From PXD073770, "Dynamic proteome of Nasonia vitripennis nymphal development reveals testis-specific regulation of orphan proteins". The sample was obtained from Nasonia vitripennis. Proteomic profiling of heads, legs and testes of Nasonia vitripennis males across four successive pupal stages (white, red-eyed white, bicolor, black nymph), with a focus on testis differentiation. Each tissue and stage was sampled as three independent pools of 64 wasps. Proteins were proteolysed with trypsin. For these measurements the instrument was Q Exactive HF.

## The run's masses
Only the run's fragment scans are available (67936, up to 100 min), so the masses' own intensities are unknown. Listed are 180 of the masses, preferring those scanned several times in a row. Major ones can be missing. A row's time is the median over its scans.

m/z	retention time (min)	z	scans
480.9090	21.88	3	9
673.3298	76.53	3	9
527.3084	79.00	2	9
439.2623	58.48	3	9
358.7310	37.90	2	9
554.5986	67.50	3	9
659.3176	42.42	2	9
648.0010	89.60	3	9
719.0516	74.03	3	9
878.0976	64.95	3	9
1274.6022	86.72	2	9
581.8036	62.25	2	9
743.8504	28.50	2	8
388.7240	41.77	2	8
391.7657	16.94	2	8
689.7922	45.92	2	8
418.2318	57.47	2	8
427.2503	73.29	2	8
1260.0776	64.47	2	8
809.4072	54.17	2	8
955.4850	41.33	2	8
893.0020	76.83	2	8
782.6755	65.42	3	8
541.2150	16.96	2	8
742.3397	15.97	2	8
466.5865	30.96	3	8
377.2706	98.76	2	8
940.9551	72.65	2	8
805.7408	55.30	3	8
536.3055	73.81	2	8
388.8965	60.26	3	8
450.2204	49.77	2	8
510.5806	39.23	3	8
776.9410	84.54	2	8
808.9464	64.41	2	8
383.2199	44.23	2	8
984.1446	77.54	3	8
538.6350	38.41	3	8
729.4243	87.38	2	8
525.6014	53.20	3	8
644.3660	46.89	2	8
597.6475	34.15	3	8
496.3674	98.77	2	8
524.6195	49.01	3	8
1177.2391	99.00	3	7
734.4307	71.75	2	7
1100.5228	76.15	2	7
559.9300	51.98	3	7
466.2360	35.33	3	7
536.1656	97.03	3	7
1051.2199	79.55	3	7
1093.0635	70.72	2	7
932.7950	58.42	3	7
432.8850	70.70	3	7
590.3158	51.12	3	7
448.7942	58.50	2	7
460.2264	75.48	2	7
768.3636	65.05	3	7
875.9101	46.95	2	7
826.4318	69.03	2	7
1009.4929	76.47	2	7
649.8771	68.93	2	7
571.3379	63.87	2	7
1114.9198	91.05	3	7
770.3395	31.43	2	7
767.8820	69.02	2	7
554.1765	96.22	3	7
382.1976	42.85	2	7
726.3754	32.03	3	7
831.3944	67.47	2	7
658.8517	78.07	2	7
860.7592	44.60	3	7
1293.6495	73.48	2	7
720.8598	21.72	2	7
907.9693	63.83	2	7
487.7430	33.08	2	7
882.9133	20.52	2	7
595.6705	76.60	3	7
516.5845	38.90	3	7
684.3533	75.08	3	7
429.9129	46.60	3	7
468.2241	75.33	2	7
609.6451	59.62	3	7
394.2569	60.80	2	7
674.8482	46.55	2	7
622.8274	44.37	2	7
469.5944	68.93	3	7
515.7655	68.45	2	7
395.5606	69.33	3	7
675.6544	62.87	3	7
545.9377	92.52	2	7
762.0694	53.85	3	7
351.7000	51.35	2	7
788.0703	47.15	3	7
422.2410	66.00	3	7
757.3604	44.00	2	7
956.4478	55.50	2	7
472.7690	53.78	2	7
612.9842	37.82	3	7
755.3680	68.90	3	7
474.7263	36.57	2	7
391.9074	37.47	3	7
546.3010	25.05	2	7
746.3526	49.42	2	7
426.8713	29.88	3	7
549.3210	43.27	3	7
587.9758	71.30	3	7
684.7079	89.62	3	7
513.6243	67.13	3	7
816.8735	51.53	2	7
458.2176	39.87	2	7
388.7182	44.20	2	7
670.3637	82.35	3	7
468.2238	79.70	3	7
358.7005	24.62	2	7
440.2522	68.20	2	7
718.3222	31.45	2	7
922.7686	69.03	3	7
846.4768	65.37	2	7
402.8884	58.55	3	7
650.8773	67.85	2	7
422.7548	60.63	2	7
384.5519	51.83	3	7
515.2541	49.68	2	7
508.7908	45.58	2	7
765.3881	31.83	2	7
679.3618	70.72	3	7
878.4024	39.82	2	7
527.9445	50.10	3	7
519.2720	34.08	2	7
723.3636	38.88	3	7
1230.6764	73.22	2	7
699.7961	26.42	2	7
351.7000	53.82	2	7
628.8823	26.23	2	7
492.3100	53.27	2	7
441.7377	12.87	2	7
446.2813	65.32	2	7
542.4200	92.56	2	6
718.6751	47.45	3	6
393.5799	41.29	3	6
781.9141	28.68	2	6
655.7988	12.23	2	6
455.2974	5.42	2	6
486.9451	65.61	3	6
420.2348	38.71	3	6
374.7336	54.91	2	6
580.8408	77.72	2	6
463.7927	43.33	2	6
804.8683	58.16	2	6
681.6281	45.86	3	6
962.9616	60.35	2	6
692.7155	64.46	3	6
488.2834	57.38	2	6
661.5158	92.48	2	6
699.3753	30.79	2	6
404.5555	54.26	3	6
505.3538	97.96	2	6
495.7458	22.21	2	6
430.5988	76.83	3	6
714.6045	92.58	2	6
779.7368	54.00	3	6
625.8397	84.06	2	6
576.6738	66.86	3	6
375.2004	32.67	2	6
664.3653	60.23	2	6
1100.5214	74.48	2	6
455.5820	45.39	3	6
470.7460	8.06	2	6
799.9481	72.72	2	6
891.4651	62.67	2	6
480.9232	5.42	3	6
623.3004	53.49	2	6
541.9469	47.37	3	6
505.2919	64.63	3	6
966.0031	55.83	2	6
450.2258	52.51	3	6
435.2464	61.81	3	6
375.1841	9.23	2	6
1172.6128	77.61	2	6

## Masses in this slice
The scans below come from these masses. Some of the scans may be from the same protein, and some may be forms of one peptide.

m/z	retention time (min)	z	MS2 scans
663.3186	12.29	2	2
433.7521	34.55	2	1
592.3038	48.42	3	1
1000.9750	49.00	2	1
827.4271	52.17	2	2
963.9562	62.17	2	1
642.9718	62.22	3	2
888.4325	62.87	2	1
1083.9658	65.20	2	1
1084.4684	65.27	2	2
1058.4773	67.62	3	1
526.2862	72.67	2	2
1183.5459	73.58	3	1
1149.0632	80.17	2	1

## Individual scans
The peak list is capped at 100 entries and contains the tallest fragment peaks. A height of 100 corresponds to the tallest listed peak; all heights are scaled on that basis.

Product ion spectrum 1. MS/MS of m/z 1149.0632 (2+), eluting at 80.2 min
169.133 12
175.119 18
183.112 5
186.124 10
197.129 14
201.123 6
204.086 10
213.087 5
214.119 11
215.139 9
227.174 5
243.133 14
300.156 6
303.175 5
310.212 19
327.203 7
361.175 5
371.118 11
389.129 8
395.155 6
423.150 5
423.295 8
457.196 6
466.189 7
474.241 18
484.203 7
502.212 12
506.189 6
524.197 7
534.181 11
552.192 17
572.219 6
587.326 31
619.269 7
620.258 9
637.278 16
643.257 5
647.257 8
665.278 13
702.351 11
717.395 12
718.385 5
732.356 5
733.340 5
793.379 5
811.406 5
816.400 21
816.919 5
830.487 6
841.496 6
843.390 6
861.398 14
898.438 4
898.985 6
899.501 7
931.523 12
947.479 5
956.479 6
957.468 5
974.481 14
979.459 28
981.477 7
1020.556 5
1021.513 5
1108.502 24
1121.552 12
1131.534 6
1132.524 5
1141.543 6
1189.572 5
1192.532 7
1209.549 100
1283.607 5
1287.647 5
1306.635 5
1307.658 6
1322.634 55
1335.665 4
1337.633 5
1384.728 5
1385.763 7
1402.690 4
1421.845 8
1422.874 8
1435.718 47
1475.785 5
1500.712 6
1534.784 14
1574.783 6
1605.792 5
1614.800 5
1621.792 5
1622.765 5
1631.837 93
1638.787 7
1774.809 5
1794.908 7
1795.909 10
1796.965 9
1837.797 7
Hits: {"IEGSDYPVLITEYNDLGNQR via the M+1 peak": "99%"}
From: F-actin-capping protein subunit alpha (100123517, A0A7M7G7P7)
Peak annotations: 175.119 is y1, 303.175 is y2, 474.241 is y4, 587.326 is y5, 702.351 is y6, 816.400 is y7, 979.459 is y8, 1108.502 is y9, 1209.549 is y10, 1322.634 is y11, 1435.718 is y12, 1534.784 is y13, 1631.837 is y14, 1794.908 is y15, 243.133 is b2, 300.156 is b3, 502.212 is b5, 665.278 is b6, 861.398 is b8, 974.481 is b9, 1192.532 is y10-NH3, 1614.800 is y14-NH3, 484.203 is b5-H2O, 843.390 is b8-H2O, 956.479 is b9-H2O, 215.139 is a2, 637.278 is a6, 169.133 is internal-PV-CO, 197.129 is internal-PV, 227.174 is internal-LI, 310.212 is internal-PVL, 389.129 is internal-EGSD, 423.150 is internal-GSDY, 423.295 is internal-PVLI, 1795.909 is y15 isotope

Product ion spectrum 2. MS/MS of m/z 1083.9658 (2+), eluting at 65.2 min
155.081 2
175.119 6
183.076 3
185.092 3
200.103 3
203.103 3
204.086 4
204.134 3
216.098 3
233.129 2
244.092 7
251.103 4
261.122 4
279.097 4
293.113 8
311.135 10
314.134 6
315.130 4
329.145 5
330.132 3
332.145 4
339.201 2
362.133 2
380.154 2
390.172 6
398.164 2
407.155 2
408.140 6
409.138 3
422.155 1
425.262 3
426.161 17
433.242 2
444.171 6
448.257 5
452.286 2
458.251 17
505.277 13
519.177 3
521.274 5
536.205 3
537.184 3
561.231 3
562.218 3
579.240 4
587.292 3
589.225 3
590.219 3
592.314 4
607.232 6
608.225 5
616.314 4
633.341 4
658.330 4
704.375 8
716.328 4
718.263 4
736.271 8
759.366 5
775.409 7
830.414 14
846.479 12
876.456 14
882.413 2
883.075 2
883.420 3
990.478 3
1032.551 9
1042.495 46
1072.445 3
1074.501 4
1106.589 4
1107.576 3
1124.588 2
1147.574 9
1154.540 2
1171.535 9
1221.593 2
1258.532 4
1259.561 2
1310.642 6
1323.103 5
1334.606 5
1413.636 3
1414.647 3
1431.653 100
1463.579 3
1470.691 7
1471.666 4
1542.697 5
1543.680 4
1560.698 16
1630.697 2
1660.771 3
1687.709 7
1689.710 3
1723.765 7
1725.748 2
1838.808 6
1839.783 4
Hits: {"EAQDYEPYEPDATAEPWR": "99%"}
From: F-actin-capping protein subunit alpha (100123517, A0A7M7G7P7)
Peak annotations: 175.119 is y1, 458.251 is y3, 587.292 is y4, 658.330 is y5, 830.414 is y7, 1042.495 is y9, 1171.535 is y10, 1334.606 is y11, 1431.653 is y12, 716.328 is y12 2+, 1560.698 is y13, 1723.765 is y14, 329.145 is b3, 444.171 is b4, 607.232 is b5, 736.271 is b6, 1413.636 is y12-H2O, 1542.697 is y13-H2O, 1543.680 is y13-NH3, 183.076 is b2-H2O, 311.135 is b3-H2O, 426.161 is b4-H2O, 589.225 is b5-H2O, 718.263 is b6-H2O, 579.240 is a5, 200.103 is internal-AQ, 216.098 is internal-QD-CO, 233.129 is internal-PY-CO, 244.092 is internal-QD, 251.103 is internal-DY-CO, 261.122 is internal-PY, 279.097 is internal-DY, 293.113 is internal-YE, 315.130 is internal-AQD, 407.155 is internal-QDY, 408.140 is internal-DYE, 1414.647 is y12-H2O isotope

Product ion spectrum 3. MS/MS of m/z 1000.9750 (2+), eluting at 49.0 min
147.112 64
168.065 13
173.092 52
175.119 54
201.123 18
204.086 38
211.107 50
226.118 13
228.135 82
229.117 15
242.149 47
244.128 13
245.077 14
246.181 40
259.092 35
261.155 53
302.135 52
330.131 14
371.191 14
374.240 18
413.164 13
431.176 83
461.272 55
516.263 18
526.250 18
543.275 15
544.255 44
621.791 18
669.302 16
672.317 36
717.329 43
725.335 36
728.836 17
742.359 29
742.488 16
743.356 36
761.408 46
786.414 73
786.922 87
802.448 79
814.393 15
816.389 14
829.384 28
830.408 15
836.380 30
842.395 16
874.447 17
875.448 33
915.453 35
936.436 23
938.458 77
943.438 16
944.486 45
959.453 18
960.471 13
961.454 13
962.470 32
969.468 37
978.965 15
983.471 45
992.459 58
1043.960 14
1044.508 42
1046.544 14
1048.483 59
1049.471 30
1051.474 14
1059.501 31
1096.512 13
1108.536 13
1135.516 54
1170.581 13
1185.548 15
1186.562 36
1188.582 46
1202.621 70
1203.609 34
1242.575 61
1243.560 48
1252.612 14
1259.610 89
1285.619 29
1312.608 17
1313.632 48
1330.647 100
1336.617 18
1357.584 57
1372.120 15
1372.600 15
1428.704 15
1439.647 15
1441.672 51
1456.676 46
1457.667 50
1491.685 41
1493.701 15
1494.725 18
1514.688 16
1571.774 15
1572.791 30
Hits: {"YTENYQGTNQPMISNIK": "60%"}
From: Cysteine proteinase CG12163 (100123649, A0A7M7G8P9), if the peptide is right
Peak annotations: 147.112 is y1, 374.240 is y3, 461.272 is y4, 802.448 is y7, 1202.621 is y11, 992.459 is precursor-NH3 2+

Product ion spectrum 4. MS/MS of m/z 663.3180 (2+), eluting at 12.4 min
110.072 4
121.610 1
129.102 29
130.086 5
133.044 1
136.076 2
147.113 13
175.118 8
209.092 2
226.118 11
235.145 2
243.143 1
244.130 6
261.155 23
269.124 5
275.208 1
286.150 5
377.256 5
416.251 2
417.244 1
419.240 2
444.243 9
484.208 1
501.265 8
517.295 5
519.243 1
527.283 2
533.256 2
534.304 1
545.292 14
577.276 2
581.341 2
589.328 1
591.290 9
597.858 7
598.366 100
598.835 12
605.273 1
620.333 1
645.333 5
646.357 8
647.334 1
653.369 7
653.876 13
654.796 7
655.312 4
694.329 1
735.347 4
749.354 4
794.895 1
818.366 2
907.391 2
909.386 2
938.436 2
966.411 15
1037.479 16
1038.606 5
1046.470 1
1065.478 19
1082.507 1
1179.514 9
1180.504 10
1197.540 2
Hits: {"VYRGDGTC[+57.0215]GVNK": "99%"}
From: Cysteine proteinase CG12163 (100123649, A0A7M7G8P9)
Peak annotations: 147.113 is y1, 261.155 is y2, 417.244 is y4, 577.276 is y5, 735.347 is y7, 907.391 is y9, 419.240 is b3, 591.290 is b5, 749.354 is b7, 909.386 is b8, 966.411 is b9, 1065.478 is b10, 1179.514 is b11, 129.102 is y1-H2O, 130.086 is y1-NH3, 243.143 is y2-H2O, 244.130 is y2-NH3, 1046.470 is y10-NH3, 605.273 is y11-NH3 2+, 235.145 is a2, 1037.479 is a10, 133.044 is C(cam) immonium, 136.076 is Y immonium

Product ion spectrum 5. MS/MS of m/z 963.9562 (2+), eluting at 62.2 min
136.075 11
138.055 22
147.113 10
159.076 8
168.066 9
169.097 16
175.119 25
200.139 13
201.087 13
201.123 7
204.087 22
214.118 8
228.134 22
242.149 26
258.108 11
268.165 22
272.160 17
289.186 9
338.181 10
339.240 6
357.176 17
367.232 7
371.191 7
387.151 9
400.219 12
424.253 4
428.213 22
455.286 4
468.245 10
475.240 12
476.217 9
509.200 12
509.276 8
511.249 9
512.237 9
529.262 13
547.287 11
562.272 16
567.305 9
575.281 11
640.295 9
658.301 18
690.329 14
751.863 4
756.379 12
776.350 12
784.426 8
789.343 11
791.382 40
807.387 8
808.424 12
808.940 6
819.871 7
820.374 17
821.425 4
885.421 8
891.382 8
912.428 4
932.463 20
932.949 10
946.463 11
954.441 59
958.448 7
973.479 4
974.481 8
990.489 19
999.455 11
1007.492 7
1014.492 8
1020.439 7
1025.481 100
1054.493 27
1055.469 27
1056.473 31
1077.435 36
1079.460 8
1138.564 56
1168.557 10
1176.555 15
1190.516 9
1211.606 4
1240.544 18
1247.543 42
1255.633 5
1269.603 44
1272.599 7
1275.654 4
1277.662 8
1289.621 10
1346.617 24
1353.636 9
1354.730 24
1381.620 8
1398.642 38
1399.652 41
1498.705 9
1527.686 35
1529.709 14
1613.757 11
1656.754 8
Hits: {"SALQEEMIAYTQSHYR": "99%"}
From: F-actin-capping protein subunit alpha (100123517, A0A7M7G7P7)
Peak annotations: 175.119 is y1, 338.181 is y2, 475.240 is y3, 562.272 is y4, 690.329 is y5, 791.382 is y6, 954.441 is y7, 1025.481 is y8, 1138.564 is y9, 1269.603 is y10, 1398.642 is y11, 1527.686 is y12, 159.076 is b2, 272.160 is b3, 400.219 is b4, 529.262 is b5, 658.301 is b6, 789.343 is b7, 1381.620 is y11-NH3, 819.871 is y13-NH3 2+, 511.249 is b5-H2O, 512.237 is b5-NH3, 640.295 is b6-H2O, 371.191 is internal-LQE, 387.151 is internal-QEE, 136.075 is Y immonium, 1399.652 is y11 isotope
Likely interfering peptide: NLEAVETLGSTSTIC[+57.0215]SDK (2+, m/z 962.96): 147.113 is y1, 228.134 is b2, 357.176 is b3, 428.213 is b4, 509.200 is y4, 1055.469 is y10, 1168.557 is y11

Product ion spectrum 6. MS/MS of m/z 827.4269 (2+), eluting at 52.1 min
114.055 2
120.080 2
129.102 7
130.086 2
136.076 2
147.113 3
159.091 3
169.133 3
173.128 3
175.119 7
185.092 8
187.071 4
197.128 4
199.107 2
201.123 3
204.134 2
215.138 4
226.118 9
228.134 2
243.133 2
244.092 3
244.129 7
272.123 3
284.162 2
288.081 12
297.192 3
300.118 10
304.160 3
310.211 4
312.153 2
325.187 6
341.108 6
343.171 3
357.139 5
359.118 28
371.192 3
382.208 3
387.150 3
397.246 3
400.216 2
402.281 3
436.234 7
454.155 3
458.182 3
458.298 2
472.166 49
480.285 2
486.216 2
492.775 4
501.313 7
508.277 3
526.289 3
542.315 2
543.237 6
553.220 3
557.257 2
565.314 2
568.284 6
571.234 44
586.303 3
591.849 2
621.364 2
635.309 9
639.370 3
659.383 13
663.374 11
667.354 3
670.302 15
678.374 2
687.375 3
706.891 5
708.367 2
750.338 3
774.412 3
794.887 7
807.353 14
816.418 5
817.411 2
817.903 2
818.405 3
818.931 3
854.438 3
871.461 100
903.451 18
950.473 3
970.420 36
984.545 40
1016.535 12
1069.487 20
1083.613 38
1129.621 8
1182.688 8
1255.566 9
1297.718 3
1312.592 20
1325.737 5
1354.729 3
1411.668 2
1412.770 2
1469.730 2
Hits: {"[+42.0106]-AADGDVVIPDQEKVR": "99%"}
From: F-actin-capping protein subunit alpha (100123517, A0A7M7G7P7)
Peak annotations: 175.119 is y1, 402.281 is y3, 659.383 is y5, 774.412 is y6, 871.461 is y7, 436.234 is y7 2+, 984.545 is y8, 492.775 is y8 2+, 1083.613 is y9, 542.315 is y9 2+, 1182.688 is y10, 591.849 is y10 2+, 1297.718 is y11, 1354.729 is y12, 114.055 is b1, 185.092 is b2, 300.118 is b3, 357.139 is b4, 472.166 is b5, 571.234 is b6, 670.302 is b7, 854.438 is y7-NH3, 454.155 is b5-H2O, 553.220 is b6-H2O, 272.123 is a3, 543.237 is a6, 187.071 is internal-AD, 244.092 is internal-DQ, 288.081 is internal-DGD, 310.211 is internal-VIP, 359.118 is internal-ADGD, 371.192 is internal-GDVV, 387.150 is internal-DGDV
Likely interfering peptide: AATVGWVYGDSTSGQR (2+, m/z 827.90): 244.129 is b3, 400.216 is b5, 635.309 is y6, 750.338 is y7, 807.353 is y8, 970.420 is y9, 1069.487 is y10, 1255.566 is y11, 1312.592 is y12

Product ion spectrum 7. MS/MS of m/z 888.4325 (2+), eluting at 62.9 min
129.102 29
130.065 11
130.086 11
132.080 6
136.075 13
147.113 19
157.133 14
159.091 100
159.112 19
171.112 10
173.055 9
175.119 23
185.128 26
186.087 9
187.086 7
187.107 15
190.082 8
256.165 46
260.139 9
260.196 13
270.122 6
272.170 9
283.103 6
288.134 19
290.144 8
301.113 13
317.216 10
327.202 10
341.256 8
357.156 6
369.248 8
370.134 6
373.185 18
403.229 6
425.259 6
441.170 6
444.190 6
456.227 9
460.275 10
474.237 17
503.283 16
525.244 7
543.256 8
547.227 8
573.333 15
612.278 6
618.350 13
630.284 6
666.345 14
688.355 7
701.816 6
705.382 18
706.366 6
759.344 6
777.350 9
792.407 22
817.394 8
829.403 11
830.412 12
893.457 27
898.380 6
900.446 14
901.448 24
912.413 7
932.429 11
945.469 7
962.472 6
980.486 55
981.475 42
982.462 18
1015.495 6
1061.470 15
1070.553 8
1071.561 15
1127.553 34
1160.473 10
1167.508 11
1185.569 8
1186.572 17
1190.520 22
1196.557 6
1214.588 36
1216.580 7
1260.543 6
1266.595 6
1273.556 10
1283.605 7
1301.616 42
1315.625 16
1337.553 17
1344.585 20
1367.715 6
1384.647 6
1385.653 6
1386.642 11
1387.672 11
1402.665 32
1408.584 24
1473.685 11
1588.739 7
Hits: {"SVWTSSFSTSSGTAELK via the M+1 peak": "99%"}
From: F-actin-capping protein subunit alpha (100123517, A0A7M7G7P7)
Peak annotations: 147.113 is y1, 260.196 is y2, 460.275 is y4, 705.382 is y7, 792.407 is y8, 893.457 is y9, 980.486 is y10, 1127.553 is y11, 1214.588 is y12, 1301.616 is y13, 1402.665 is y14, 1588.739 is y15, 187.107 is b2, 373.185 is b3, 474.237 is b4, 129.102 is y1-H2O, 130.086 is y1-NH3, 688.355 is y7-NH3, 962.472 is y10-H2O, 1283.605 is y13-H2O, 1384.647 is y14-H2O, 456.227 is b4-H2O, 543.256 is b5-H2O, 630.284 is b6-H2O, 777.350 is b7-H2O, 159.112 is a2, 260.139 is internal-WT-CO, 270.122 is internal-WT-H2O, 288.134 is internal-WT, 159.091 is W immonium, 1385.653 is y14-H2O isotope

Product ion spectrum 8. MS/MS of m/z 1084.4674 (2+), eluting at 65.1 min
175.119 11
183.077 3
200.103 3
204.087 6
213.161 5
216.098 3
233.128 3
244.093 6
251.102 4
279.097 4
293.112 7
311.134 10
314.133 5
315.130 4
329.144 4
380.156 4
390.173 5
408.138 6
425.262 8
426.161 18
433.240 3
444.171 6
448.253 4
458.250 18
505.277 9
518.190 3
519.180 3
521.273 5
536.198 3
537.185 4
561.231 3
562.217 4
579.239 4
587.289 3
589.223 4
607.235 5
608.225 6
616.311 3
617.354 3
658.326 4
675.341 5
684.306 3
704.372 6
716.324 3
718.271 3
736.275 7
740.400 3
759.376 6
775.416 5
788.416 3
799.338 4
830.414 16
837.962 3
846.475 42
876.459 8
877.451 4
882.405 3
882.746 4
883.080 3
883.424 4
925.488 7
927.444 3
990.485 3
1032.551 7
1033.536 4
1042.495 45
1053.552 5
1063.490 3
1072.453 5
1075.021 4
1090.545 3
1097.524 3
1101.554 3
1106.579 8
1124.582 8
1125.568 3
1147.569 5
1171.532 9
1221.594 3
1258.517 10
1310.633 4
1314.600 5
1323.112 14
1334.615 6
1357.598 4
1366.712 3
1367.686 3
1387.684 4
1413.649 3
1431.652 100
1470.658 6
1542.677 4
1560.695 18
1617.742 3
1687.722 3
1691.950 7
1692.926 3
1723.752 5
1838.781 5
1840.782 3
Hits: {"EAQDYEPYEPDATAEPWR via the M+1 peak": "99%"}
From: F-actin-capping protein subunit alpha (100123517, A0A7M7G7P7)
Peak annotations: 175.119 is y1, 458.250 is y3, 587.289 is y4, 658.326 is y5, 759.376 is y6, 830.414 is y7, 1042.495 is y9, 1171.532 is y10, 1431.652 is y12, 716.324 is y12 2+, 1560.695 is y13, 1723.752 is y14, 1838.781 is y15, 329.144 is b3, 444.171 is b4, 607.235 is b5, 736.275 is b6, 1413.649 is y12-H2O, 1542.677 is y13-H2O, 183.077 is b2-H2O, 311.134 is b3-H2O, 426.161 is b4-H2O, 589.223 is b5-H2O, 718.271 is b6-H2O, 579.239 is a5, 200.103 is internal-AQ, 216.098 is internal-QD-CO, 244.093 is internal-QD, 251.102 is internal-DY-CO, 279.097 is internal-DY, 293.112 is internal-YE, 315.130 is internal-AQD, 408.138 is internal-DYE, 536.198 is internal-QDYE

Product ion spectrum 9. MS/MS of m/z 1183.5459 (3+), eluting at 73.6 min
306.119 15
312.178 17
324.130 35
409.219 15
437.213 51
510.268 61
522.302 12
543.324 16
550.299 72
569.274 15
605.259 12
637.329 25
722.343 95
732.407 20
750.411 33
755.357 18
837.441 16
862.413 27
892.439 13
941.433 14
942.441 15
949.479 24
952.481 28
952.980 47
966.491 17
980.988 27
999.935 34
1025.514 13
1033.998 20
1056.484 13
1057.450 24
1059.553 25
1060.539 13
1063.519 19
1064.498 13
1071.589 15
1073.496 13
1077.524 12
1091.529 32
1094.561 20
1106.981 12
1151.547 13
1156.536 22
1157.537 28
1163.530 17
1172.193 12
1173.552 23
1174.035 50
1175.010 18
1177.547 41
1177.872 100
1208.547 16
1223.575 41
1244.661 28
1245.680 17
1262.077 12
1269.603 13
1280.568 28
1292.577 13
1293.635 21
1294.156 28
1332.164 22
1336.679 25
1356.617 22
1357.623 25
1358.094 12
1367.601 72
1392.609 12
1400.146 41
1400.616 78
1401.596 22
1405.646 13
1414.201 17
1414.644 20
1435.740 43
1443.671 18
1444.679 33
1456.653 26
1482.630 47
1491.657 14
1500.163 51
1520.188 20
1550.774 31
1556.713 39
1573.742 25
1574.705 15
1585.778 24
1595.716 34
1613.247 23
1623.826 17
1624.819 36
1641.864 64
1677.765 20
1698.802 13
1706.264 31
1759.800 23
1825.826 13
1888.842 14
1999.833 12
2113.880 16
Hits: {"HGELLSLSEQELVDC[+57.0215]DKLDSGC[+57.0215]NGGLPDTAYR": "99%"}
From: Cysteine proteinase CG12163 (100123649, A0A7M7G8P9)
Peak annotations: 409.219 is y3, 510.268 is y4, 722.343 is y6, 892.439 is y8, 949.479 is y9, 1063.519 is y10, 1280.568 is y12, 1367.601 is y13, 1482.630 is y14, 1595.716 is y15, 862.413 is y16 2+, 999.935 is y18 2+, 2113.880 is y19, 1057.450 is y19 2+, 1106.981 is y20 2+, 1356.617 is y24 2+, 1456.653 is y26 2+, 1500.163 is y27 2+, 1556.713 is y28 2+, 1613.247 is y29 2+, 1677.765 is y30 2+, 1706.264 is y31 2+, 324.130 is b3, 437.213 is b4, 550.299 is b5, 637.329 is b6, 750.411 is b7, 837.441 is b8, 966.491 is b9, 1094.561 is b10, 1223.575 is b11, 1336.679 is b12, 1435.740 is b13, 1550.774 is b14, 1825.826 is b16, 1033.998 is b18 2+, 1091.529 is b19 2+, 1163.530 is b21 2+, 1357.623 is b25 2+, 1520.188 is b28 2+, 1491.657 is y27-NH3 2+, 306.119 is b3-H2O, 732.407 is b7-H2O, 1077.524 is b10-NH3, 1405.646 is b26-NH3 2+, 522.302 is a5, 1177.547 is precursor-H2O 3+, 1177.872 is precursor-NH3 3+

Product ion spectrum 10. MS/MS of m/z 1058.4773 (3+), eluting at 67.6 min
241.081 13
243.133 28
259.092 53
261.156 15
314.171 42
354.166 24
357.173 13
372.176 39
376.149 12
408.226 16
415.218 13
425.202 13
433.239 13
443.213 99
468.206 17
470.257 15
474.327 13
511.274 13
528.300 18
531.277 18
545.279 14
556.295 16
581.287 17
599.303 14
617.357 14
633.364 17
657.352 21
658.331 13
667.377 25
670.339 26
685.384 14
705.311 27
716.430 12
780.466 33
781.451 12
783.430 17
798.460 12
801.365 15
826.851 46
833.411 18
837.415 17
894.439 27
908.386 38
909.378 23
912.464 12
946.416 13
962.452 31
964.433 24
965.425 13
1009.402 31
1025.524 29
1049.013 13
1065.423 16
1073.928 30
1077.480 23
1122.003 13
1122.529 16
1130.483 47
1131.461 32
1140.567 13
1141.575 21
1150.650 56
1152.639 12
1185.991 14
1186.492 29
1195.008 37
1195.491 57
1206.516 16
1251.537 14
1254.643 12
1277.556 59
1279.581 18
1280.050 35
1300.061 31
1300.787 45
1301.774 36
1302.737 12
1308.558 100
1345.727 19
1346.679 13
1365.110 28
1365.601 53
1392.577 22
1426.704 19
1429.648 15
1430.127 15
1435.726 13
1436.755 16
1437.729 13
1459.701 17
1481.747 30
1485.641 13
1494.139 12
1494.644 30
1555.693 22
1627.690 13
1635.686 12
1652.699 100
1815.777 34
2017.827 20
Hits: {"AIEELGGLELESDYPYDAEDEKC[+57.0215]HFNK via the M+2 peak": "99%"}
From: Cysteine proteinase CG12163 (100123649, A0A7M7G8P9)
Peak annotations: 261.156 is y2, 408.226 is y3, 545.279 is y4, 705.311 is y5, 833.411 is y6, 962.452 is y7, 1077.480 is y8, 1206.516 is y9, 1277.556 is y10, 1392.577 is y11, 1652.699 is y13, 826.851 is y13 2+, 1815.777 is y14, 908.386 is y14 2+, 2017.827 is y16, 1009.402 is y16 2+, 1073.928 is y17 2+, 1130.483 is y18 2+, 1195.008 is y19 2+, 1251.537 is y20 2+, 1280.050 is y21 2+, 1308.558 is y22 2+, 1365.110 is y23 2+, 1429.648 is y24 2+, 1494.139 is y25 2+, 314.171 is b3, 443.213 is b4, 556.295 is b5, 670.339 is b7, 783.430 is b8, 912.464 is b9, 1635.686 is y13-NH3, 1065.423 is y17-NH3 2+, 1185.991 is y19-H2O 2+, 1186.492 is y19-NH3 2+, 1300.061 is y22-NH3 2+, 1485.641 is y25-NH3 2+, 425.202 is b4-H2O, 415.218 is a4, 528.300 is a5, 241.081 is internal-EE-H2O, 243.133 is internal-IE, 259.092 is internal-EE, 354.166 is internal-IEE-H2O, 357.173 is internal-ELGG, 372.176 is internal-IEE, 376.149 is internal-DYP, 1365.601 is y23 2+ isotope, 1494.644 is y25 2+ isotope

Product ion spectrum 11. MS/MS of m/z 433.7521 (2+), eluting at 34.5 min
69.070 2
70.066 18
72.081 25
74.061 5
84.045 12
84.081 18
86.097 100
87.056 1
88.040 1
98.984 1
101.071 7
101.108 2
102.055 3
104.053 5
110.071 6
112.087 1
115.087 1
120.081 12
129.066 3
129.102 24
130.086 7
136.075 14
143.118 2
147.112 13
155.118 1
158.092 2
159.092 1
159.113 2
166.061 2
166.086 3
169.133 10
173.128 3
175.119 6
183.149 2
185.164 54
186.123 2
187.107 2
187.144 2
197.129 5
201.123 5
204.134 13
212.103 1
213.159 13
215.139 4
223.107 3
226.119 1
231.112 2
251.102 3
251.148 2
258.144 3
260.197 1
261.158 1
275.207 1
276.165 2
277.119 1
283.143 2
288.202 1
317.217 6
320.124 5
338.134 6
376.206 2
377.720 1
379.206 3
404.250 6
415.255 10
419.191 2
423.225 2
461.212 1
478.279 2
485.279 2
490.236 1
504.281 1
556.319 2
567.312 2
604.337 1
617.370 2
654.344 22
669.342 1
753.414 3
Hits: {"IVSYSIGK": "99%"}
From: F-actin-capping protein subunit alpha (100123517, A0A7M7G7P7)
Peak annotations: 147.112 is y1, 204.134 is y2, 317.217 is y3, 404.250 is y4, 567.312 is y5, 654.344 is y6, 753.414 is y7, 213.159 is b2, 129.102 is y1-H2O, 130.086 is y1-NH3, 186.123 is y2-H2O, 187.107 is y2-NH3, 185.164 is a2, 173.128 is internal-SI-CO, 201.123 is internal-SI, 223.107 is internal-SY-CO, 251.102 is internal-SY, 258.144 is internal-SIG, 320.124 is internal-SYS-H2O, 338.134 is internal-SYS, 72.081 is V immonium, 84.081 is K-NH3 immonium, 86.097 is L/I immonium, 101.108 is K immonium, 136.075 is Y immonium

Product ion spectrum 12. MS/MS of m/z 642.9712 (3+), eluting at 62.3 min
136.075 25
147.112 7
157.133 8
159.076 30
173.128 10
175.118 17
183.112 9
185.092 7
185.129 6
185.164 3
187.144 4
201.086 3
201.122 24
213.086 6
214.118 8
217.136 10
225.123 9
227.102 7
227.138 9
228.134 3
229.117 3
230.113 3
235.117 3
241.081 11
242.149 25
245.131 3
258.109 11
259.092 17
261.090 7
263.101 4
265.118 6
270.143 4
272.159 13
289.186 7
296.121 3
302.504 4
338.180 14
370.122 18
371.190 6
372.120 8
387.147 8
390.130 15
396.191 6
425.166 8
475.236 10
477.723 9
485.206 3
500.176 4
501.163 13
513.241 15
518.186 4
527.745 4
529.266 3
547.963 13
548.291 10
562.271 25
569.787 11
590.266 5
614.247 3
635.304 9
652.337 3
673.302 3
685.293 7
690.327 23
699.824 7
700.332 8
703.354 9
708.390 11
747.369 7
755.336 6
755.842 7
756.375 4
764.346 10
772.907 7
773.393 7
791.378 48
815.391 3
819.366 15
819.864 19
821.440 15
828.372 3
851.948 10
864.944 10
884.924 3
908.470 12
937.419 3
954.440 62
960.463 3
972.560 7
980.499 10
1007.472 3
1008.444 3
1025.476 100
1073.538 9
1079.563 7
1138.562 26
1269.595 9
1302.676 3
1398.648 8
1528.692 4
The same neutral mass as scan 5, in a different charge state and at about the same time. Recurring here: scan 5's y4, y5, y6, y7, y8, y9, y10 and y11.
Hits: {"SALQEEMIAYTQSHYR": "99%"}
From: F-actin-capping protein subunit alpha (100123517, A0A7M7G7P7)
Peak annotations: 175.118 is y1, 338.180 is y2, 475.236 is y3, 562.271 is y4, 690.327 is y5, 791.378 is y6, 396.191 is y6 2+, 954.440 is y7, 477.723 is y7 2+, 1025.476 is y8, 513.241 is y8 2+, 1138.562 is y9, 569.787 is y9 2+, 1269.595 is y10, 635.304 is y10 2+, 1398.648 is y11, 699.824 is y11 2+, 764.346 is y12 2+, 828.372 is y13 2+, 884.924 is y14 2+, 159.076 is b2, 272.159 is b3, 529.266 is b5, 673.302 is y5-NH3, 937.419 is y7-NH3, 1007.472 is y8-H2O, 1008.444 is y8-NH3, 755.336 is y12-H2O 2+, 755.842 is y12-NH3 2+, 819.366 is y13-H2O 2+, 819.864 is y13-NH3 2+, 157.133 is internal-AL-CO, 185.129 is internal-AL, 217.136 is internal-MI-CO, 230.113 is internal-TQ, 241.081 is internal-EE-H2O, 242.149 is internal-LQ, 245.131 is internal-MI, 258.109 is internal-QE, 259.092 is internal-EE, 261.090 is internal-EM, 265.118 is internal-YT, 371.190 is internal-LQE, 372.120 is internal-EEM-H2O, 387.147 is internal-QEE, 390.130 is internal-EEM, 518.186 is internal-QEEM, 136.075 is Y immonium, 700.332 is y11 2+ isotope

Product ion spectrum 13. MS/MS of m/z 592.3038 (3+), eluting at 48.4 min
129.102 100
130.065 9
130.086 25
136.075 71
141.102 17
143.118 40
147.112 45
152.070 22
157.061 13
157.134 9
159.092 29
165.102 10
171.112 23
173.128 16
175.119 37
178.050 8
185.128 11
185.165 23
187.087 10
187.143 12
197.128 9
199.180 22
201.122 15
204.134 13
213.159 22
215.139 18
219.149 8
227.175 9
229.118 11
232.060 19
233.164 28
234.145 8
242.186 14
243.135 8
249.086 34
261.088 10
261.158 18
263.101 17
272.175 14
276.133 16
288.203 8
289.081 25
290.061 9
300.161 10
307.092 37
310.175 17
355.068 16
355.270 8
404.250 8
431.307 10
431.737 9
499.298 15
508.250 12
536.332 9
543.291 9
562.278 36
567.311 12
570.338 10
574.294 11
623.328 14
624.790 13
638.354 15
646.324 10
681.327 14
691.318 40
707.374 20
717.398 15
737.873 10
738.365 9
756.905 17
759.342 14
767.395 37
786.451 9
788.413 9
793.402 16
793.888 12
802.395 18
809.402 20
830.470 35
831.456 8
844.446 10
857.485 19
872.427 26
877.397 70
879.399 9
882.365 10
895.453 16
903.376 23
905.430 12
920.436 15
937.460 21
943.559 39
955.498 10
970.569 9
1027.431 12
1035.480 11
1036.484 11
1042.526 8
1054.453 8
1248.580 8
Hits: {"AVELLDDLDEDDKRK via the M+1 peak": "99%"}
From: Cysteine proteinase CG12163 (100123649, A0A7M7G8P9)
Peak annotations: 147.112 is y1, 431.307 is y3, 905.430 is y7, 1248.580 is y10, 624.790 is y10 2+, 681.327 is y11 2+, 737.873 is y12 2+, 802.395 is y13 2+, 171.112 is b2, 300.161 is b3, 129.102 is y1-H2O, 130.086 is y1-NH3, 793.402 is y13-H2O 2+, 793.888 is y13-NH3 2+, 623.328 is b6-H2O, 738.365 is b7-H2O, 143.118 is a2

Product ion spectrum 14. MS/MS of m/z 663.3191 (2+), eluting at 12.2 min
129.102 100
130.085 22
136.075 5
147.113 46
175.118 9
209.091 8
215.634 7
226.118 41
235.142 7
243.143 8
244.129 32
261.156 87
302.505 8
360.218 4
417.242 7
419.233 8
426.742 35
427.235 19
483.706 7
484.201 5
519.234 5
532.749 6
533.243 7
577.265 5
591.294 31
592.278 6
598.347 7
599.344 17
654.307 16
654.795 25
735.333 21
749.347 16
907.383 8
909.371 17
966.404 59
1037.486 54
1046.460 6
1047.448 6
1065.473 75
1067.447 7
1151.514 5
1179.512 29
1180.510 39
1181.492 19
Same precursor as scan 4 and at about the same time. The peaks in common include that scan's b10, b11, y1, y2, y4, y5, y7 and y9.
Hits: {"VYRGDGTC[+57.0215]GVNK": "99%"}
From: Cysteine proteinase CG12163 (100123649, A0A7M7G8P9)
Peak annotations: 147.113 is y1, 261.156 is y2, 360.218 is y3, 417.242 is y4, 577.265 is y5, 735.333 is y7, 907.383 is y9, 419.233 is b3, 591.294 is b5, 749.347 is b7, 909.371 is b8, 966.404 is b9, 483.706 is b9 2+, 1065.473 is b10, 533.243 is b10 2+, 1179.512 is b11, 129.102 is y1-H2O, 130.085 is y1-NH3, 243.143 is y2-H2O, 244.129 is y2-NH3, 1046.460 is y10-NH3, 1047.448 is b10-H2O, 235.142 is a2, 1151.514 is a11, 654.307 is precursor-H2O 2+, 654.795 is precursor-NH3 2+, 136.075 is Y immonium, 1180.510 is b11 isotope

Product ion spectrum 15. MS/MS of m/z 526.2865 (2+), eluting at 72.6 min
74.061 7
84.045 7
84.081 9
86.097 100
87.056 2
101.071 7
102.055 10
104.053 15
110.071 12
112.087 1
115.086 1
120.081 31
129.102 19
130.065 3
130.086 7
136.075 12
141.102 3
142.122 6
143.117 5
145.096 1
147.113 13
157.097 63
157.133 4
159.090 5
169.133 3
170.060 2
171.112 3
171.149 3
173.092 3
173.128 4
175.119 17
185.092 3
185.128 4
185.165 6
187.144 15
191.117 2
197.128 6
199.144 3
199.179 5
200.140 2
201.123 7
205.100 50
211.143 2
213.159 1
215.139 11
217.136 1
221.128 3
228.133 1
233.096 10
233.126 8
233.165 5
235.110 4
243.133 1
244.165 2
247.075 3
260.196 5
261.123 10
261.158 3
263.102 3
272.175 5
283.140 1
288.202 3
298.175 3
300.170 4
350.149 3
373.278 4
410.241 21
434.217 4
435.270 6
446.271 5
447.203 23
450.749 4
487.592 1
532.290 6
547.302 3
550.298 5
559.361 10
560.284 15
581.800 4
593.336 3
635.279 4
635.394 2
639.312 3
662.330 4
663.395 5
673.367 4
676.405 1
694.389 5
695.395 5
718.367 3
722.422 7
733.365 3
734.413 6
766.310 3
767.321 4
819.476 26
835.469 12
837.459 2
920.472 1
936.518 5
Hits: {"TMPYWIIK": "99%"}
From: Cysteine proteinase CG12163 (100123649, A0A7M7G8P9)
Peak annotations: 147.113 is y1, 260.196 is y2, 373.278 is y3, 559.361 is y4, 722.422 is y5, 819.476 is y6, 410.241 is y6 2+, 233.096 is b2, 129.102 is y1-H2O, 130.086 is y1-NH3, 74.061 is a1, 205.100 is a2, 447.203 is internal-PYW, 560.284 is internal-PYWI, 673.367 is internal-PYWII, 84.081 is K-NH3 immonium, 86.097 is L/I immonium, 104.053 is M immonium, 136.075 is Y immonium, 159.090 is W immonium
Likely interfering peptide: HPDADVMITFASLR (3+, m/z 524.93): 175.119 is y1, 288.202 is y2, 446.271 is y4, 593.336 is y5, 635.279 is b6, 694.389 is y6

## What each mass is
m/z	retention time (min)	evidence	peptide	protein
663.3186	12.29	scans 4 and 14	VYRGDGTC[+57.0215]GVNK	Cysteine proteinase CG12163 (A0A7M7G8P9)
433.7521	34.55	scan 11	IVSYSIGK	F-actin-capping protein subunit alpha (A0A7M7G7P7)
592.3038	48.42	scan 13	AVELLDDLDEDDKRK via the M+1 peak	Cysteine proteinase CG12163 (A0A7M7G8P9)
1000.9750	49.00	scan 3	YTENYQGTNQPMISNIK (uncertain)	Cysteine proteinase CG12163 (A0A7M7G8P9), if the peptide is right
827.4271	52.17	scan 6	[+42.0106]-AADGDVVIPDQEKVR	F-actin-capping protein subunit alpha (A0A7M7G7P7)
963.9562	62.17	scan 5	SALQEEMIAYTQSHYR	F-actin-capping protein subunit alpha (A0A7M7G7P7)
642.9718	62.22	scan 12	SALQEEMIAYTQSHYR	F-actin-capping protein subunit alpha (A0A7M7G7P7)
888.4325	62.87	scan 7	SVWTSSFSTSSGTAELK via the M+1 peak	F-actin-capping protein subunit alpha (A0A7M7G7P7)
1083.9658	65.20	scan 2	EAQDYEPYEPDATAEPWR	F-actin-capping protein subunit alpha (A0A7M7G7P7)
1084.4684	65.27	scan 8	EAQDYEPYEPDATAEPWR via the M+1 peak	F-actin-capping protein subunit alpha (A0A7M7G7P7)
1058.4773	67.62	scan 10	AIEELGGLELESDYPYDAEDEKC[+57.0215]HFNK via the M+2 peak	Cysteine proteinase CG12163 (A0A7M7G8P9)
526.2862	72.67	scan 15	TMPYWIIK	Cysteine proteinase CG12163 (A0A7M7G8P9)
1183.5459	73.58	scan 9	HGELLSLSEQELVDC[+57.0215]DKLDSGC[+57.0215]NGGLPDTAYR	Cysteine proteinase CG12163 (A0A7M7G8P9)
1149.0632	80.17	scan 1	IEGSDYPVLITEYNDLGNQR via the M+1 peak	F-actin-capping protein subunit alpha (A0A7M7G7P7)

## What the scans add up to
- Scans 1, 2, 5, 6, 7, 8, 11 and 12: 6 peptides of F-actin-capping protein subunit alpha (100123517, A0A7M7G7P7). These scans cover residues 2-16, 68-87, 105-138, 176-192 and 277-284 of its 289 residues.
- Scans 4, 9, 10, 13, 14 and 15: 5 peptides of Cysteine proteinase CG12163 (100123649, A0A7M7G8P9). These scans cover residues 491-505, 858-916, 995-1002 and 1017-1028 of its 1036 residues. Scan 3 may belong here too.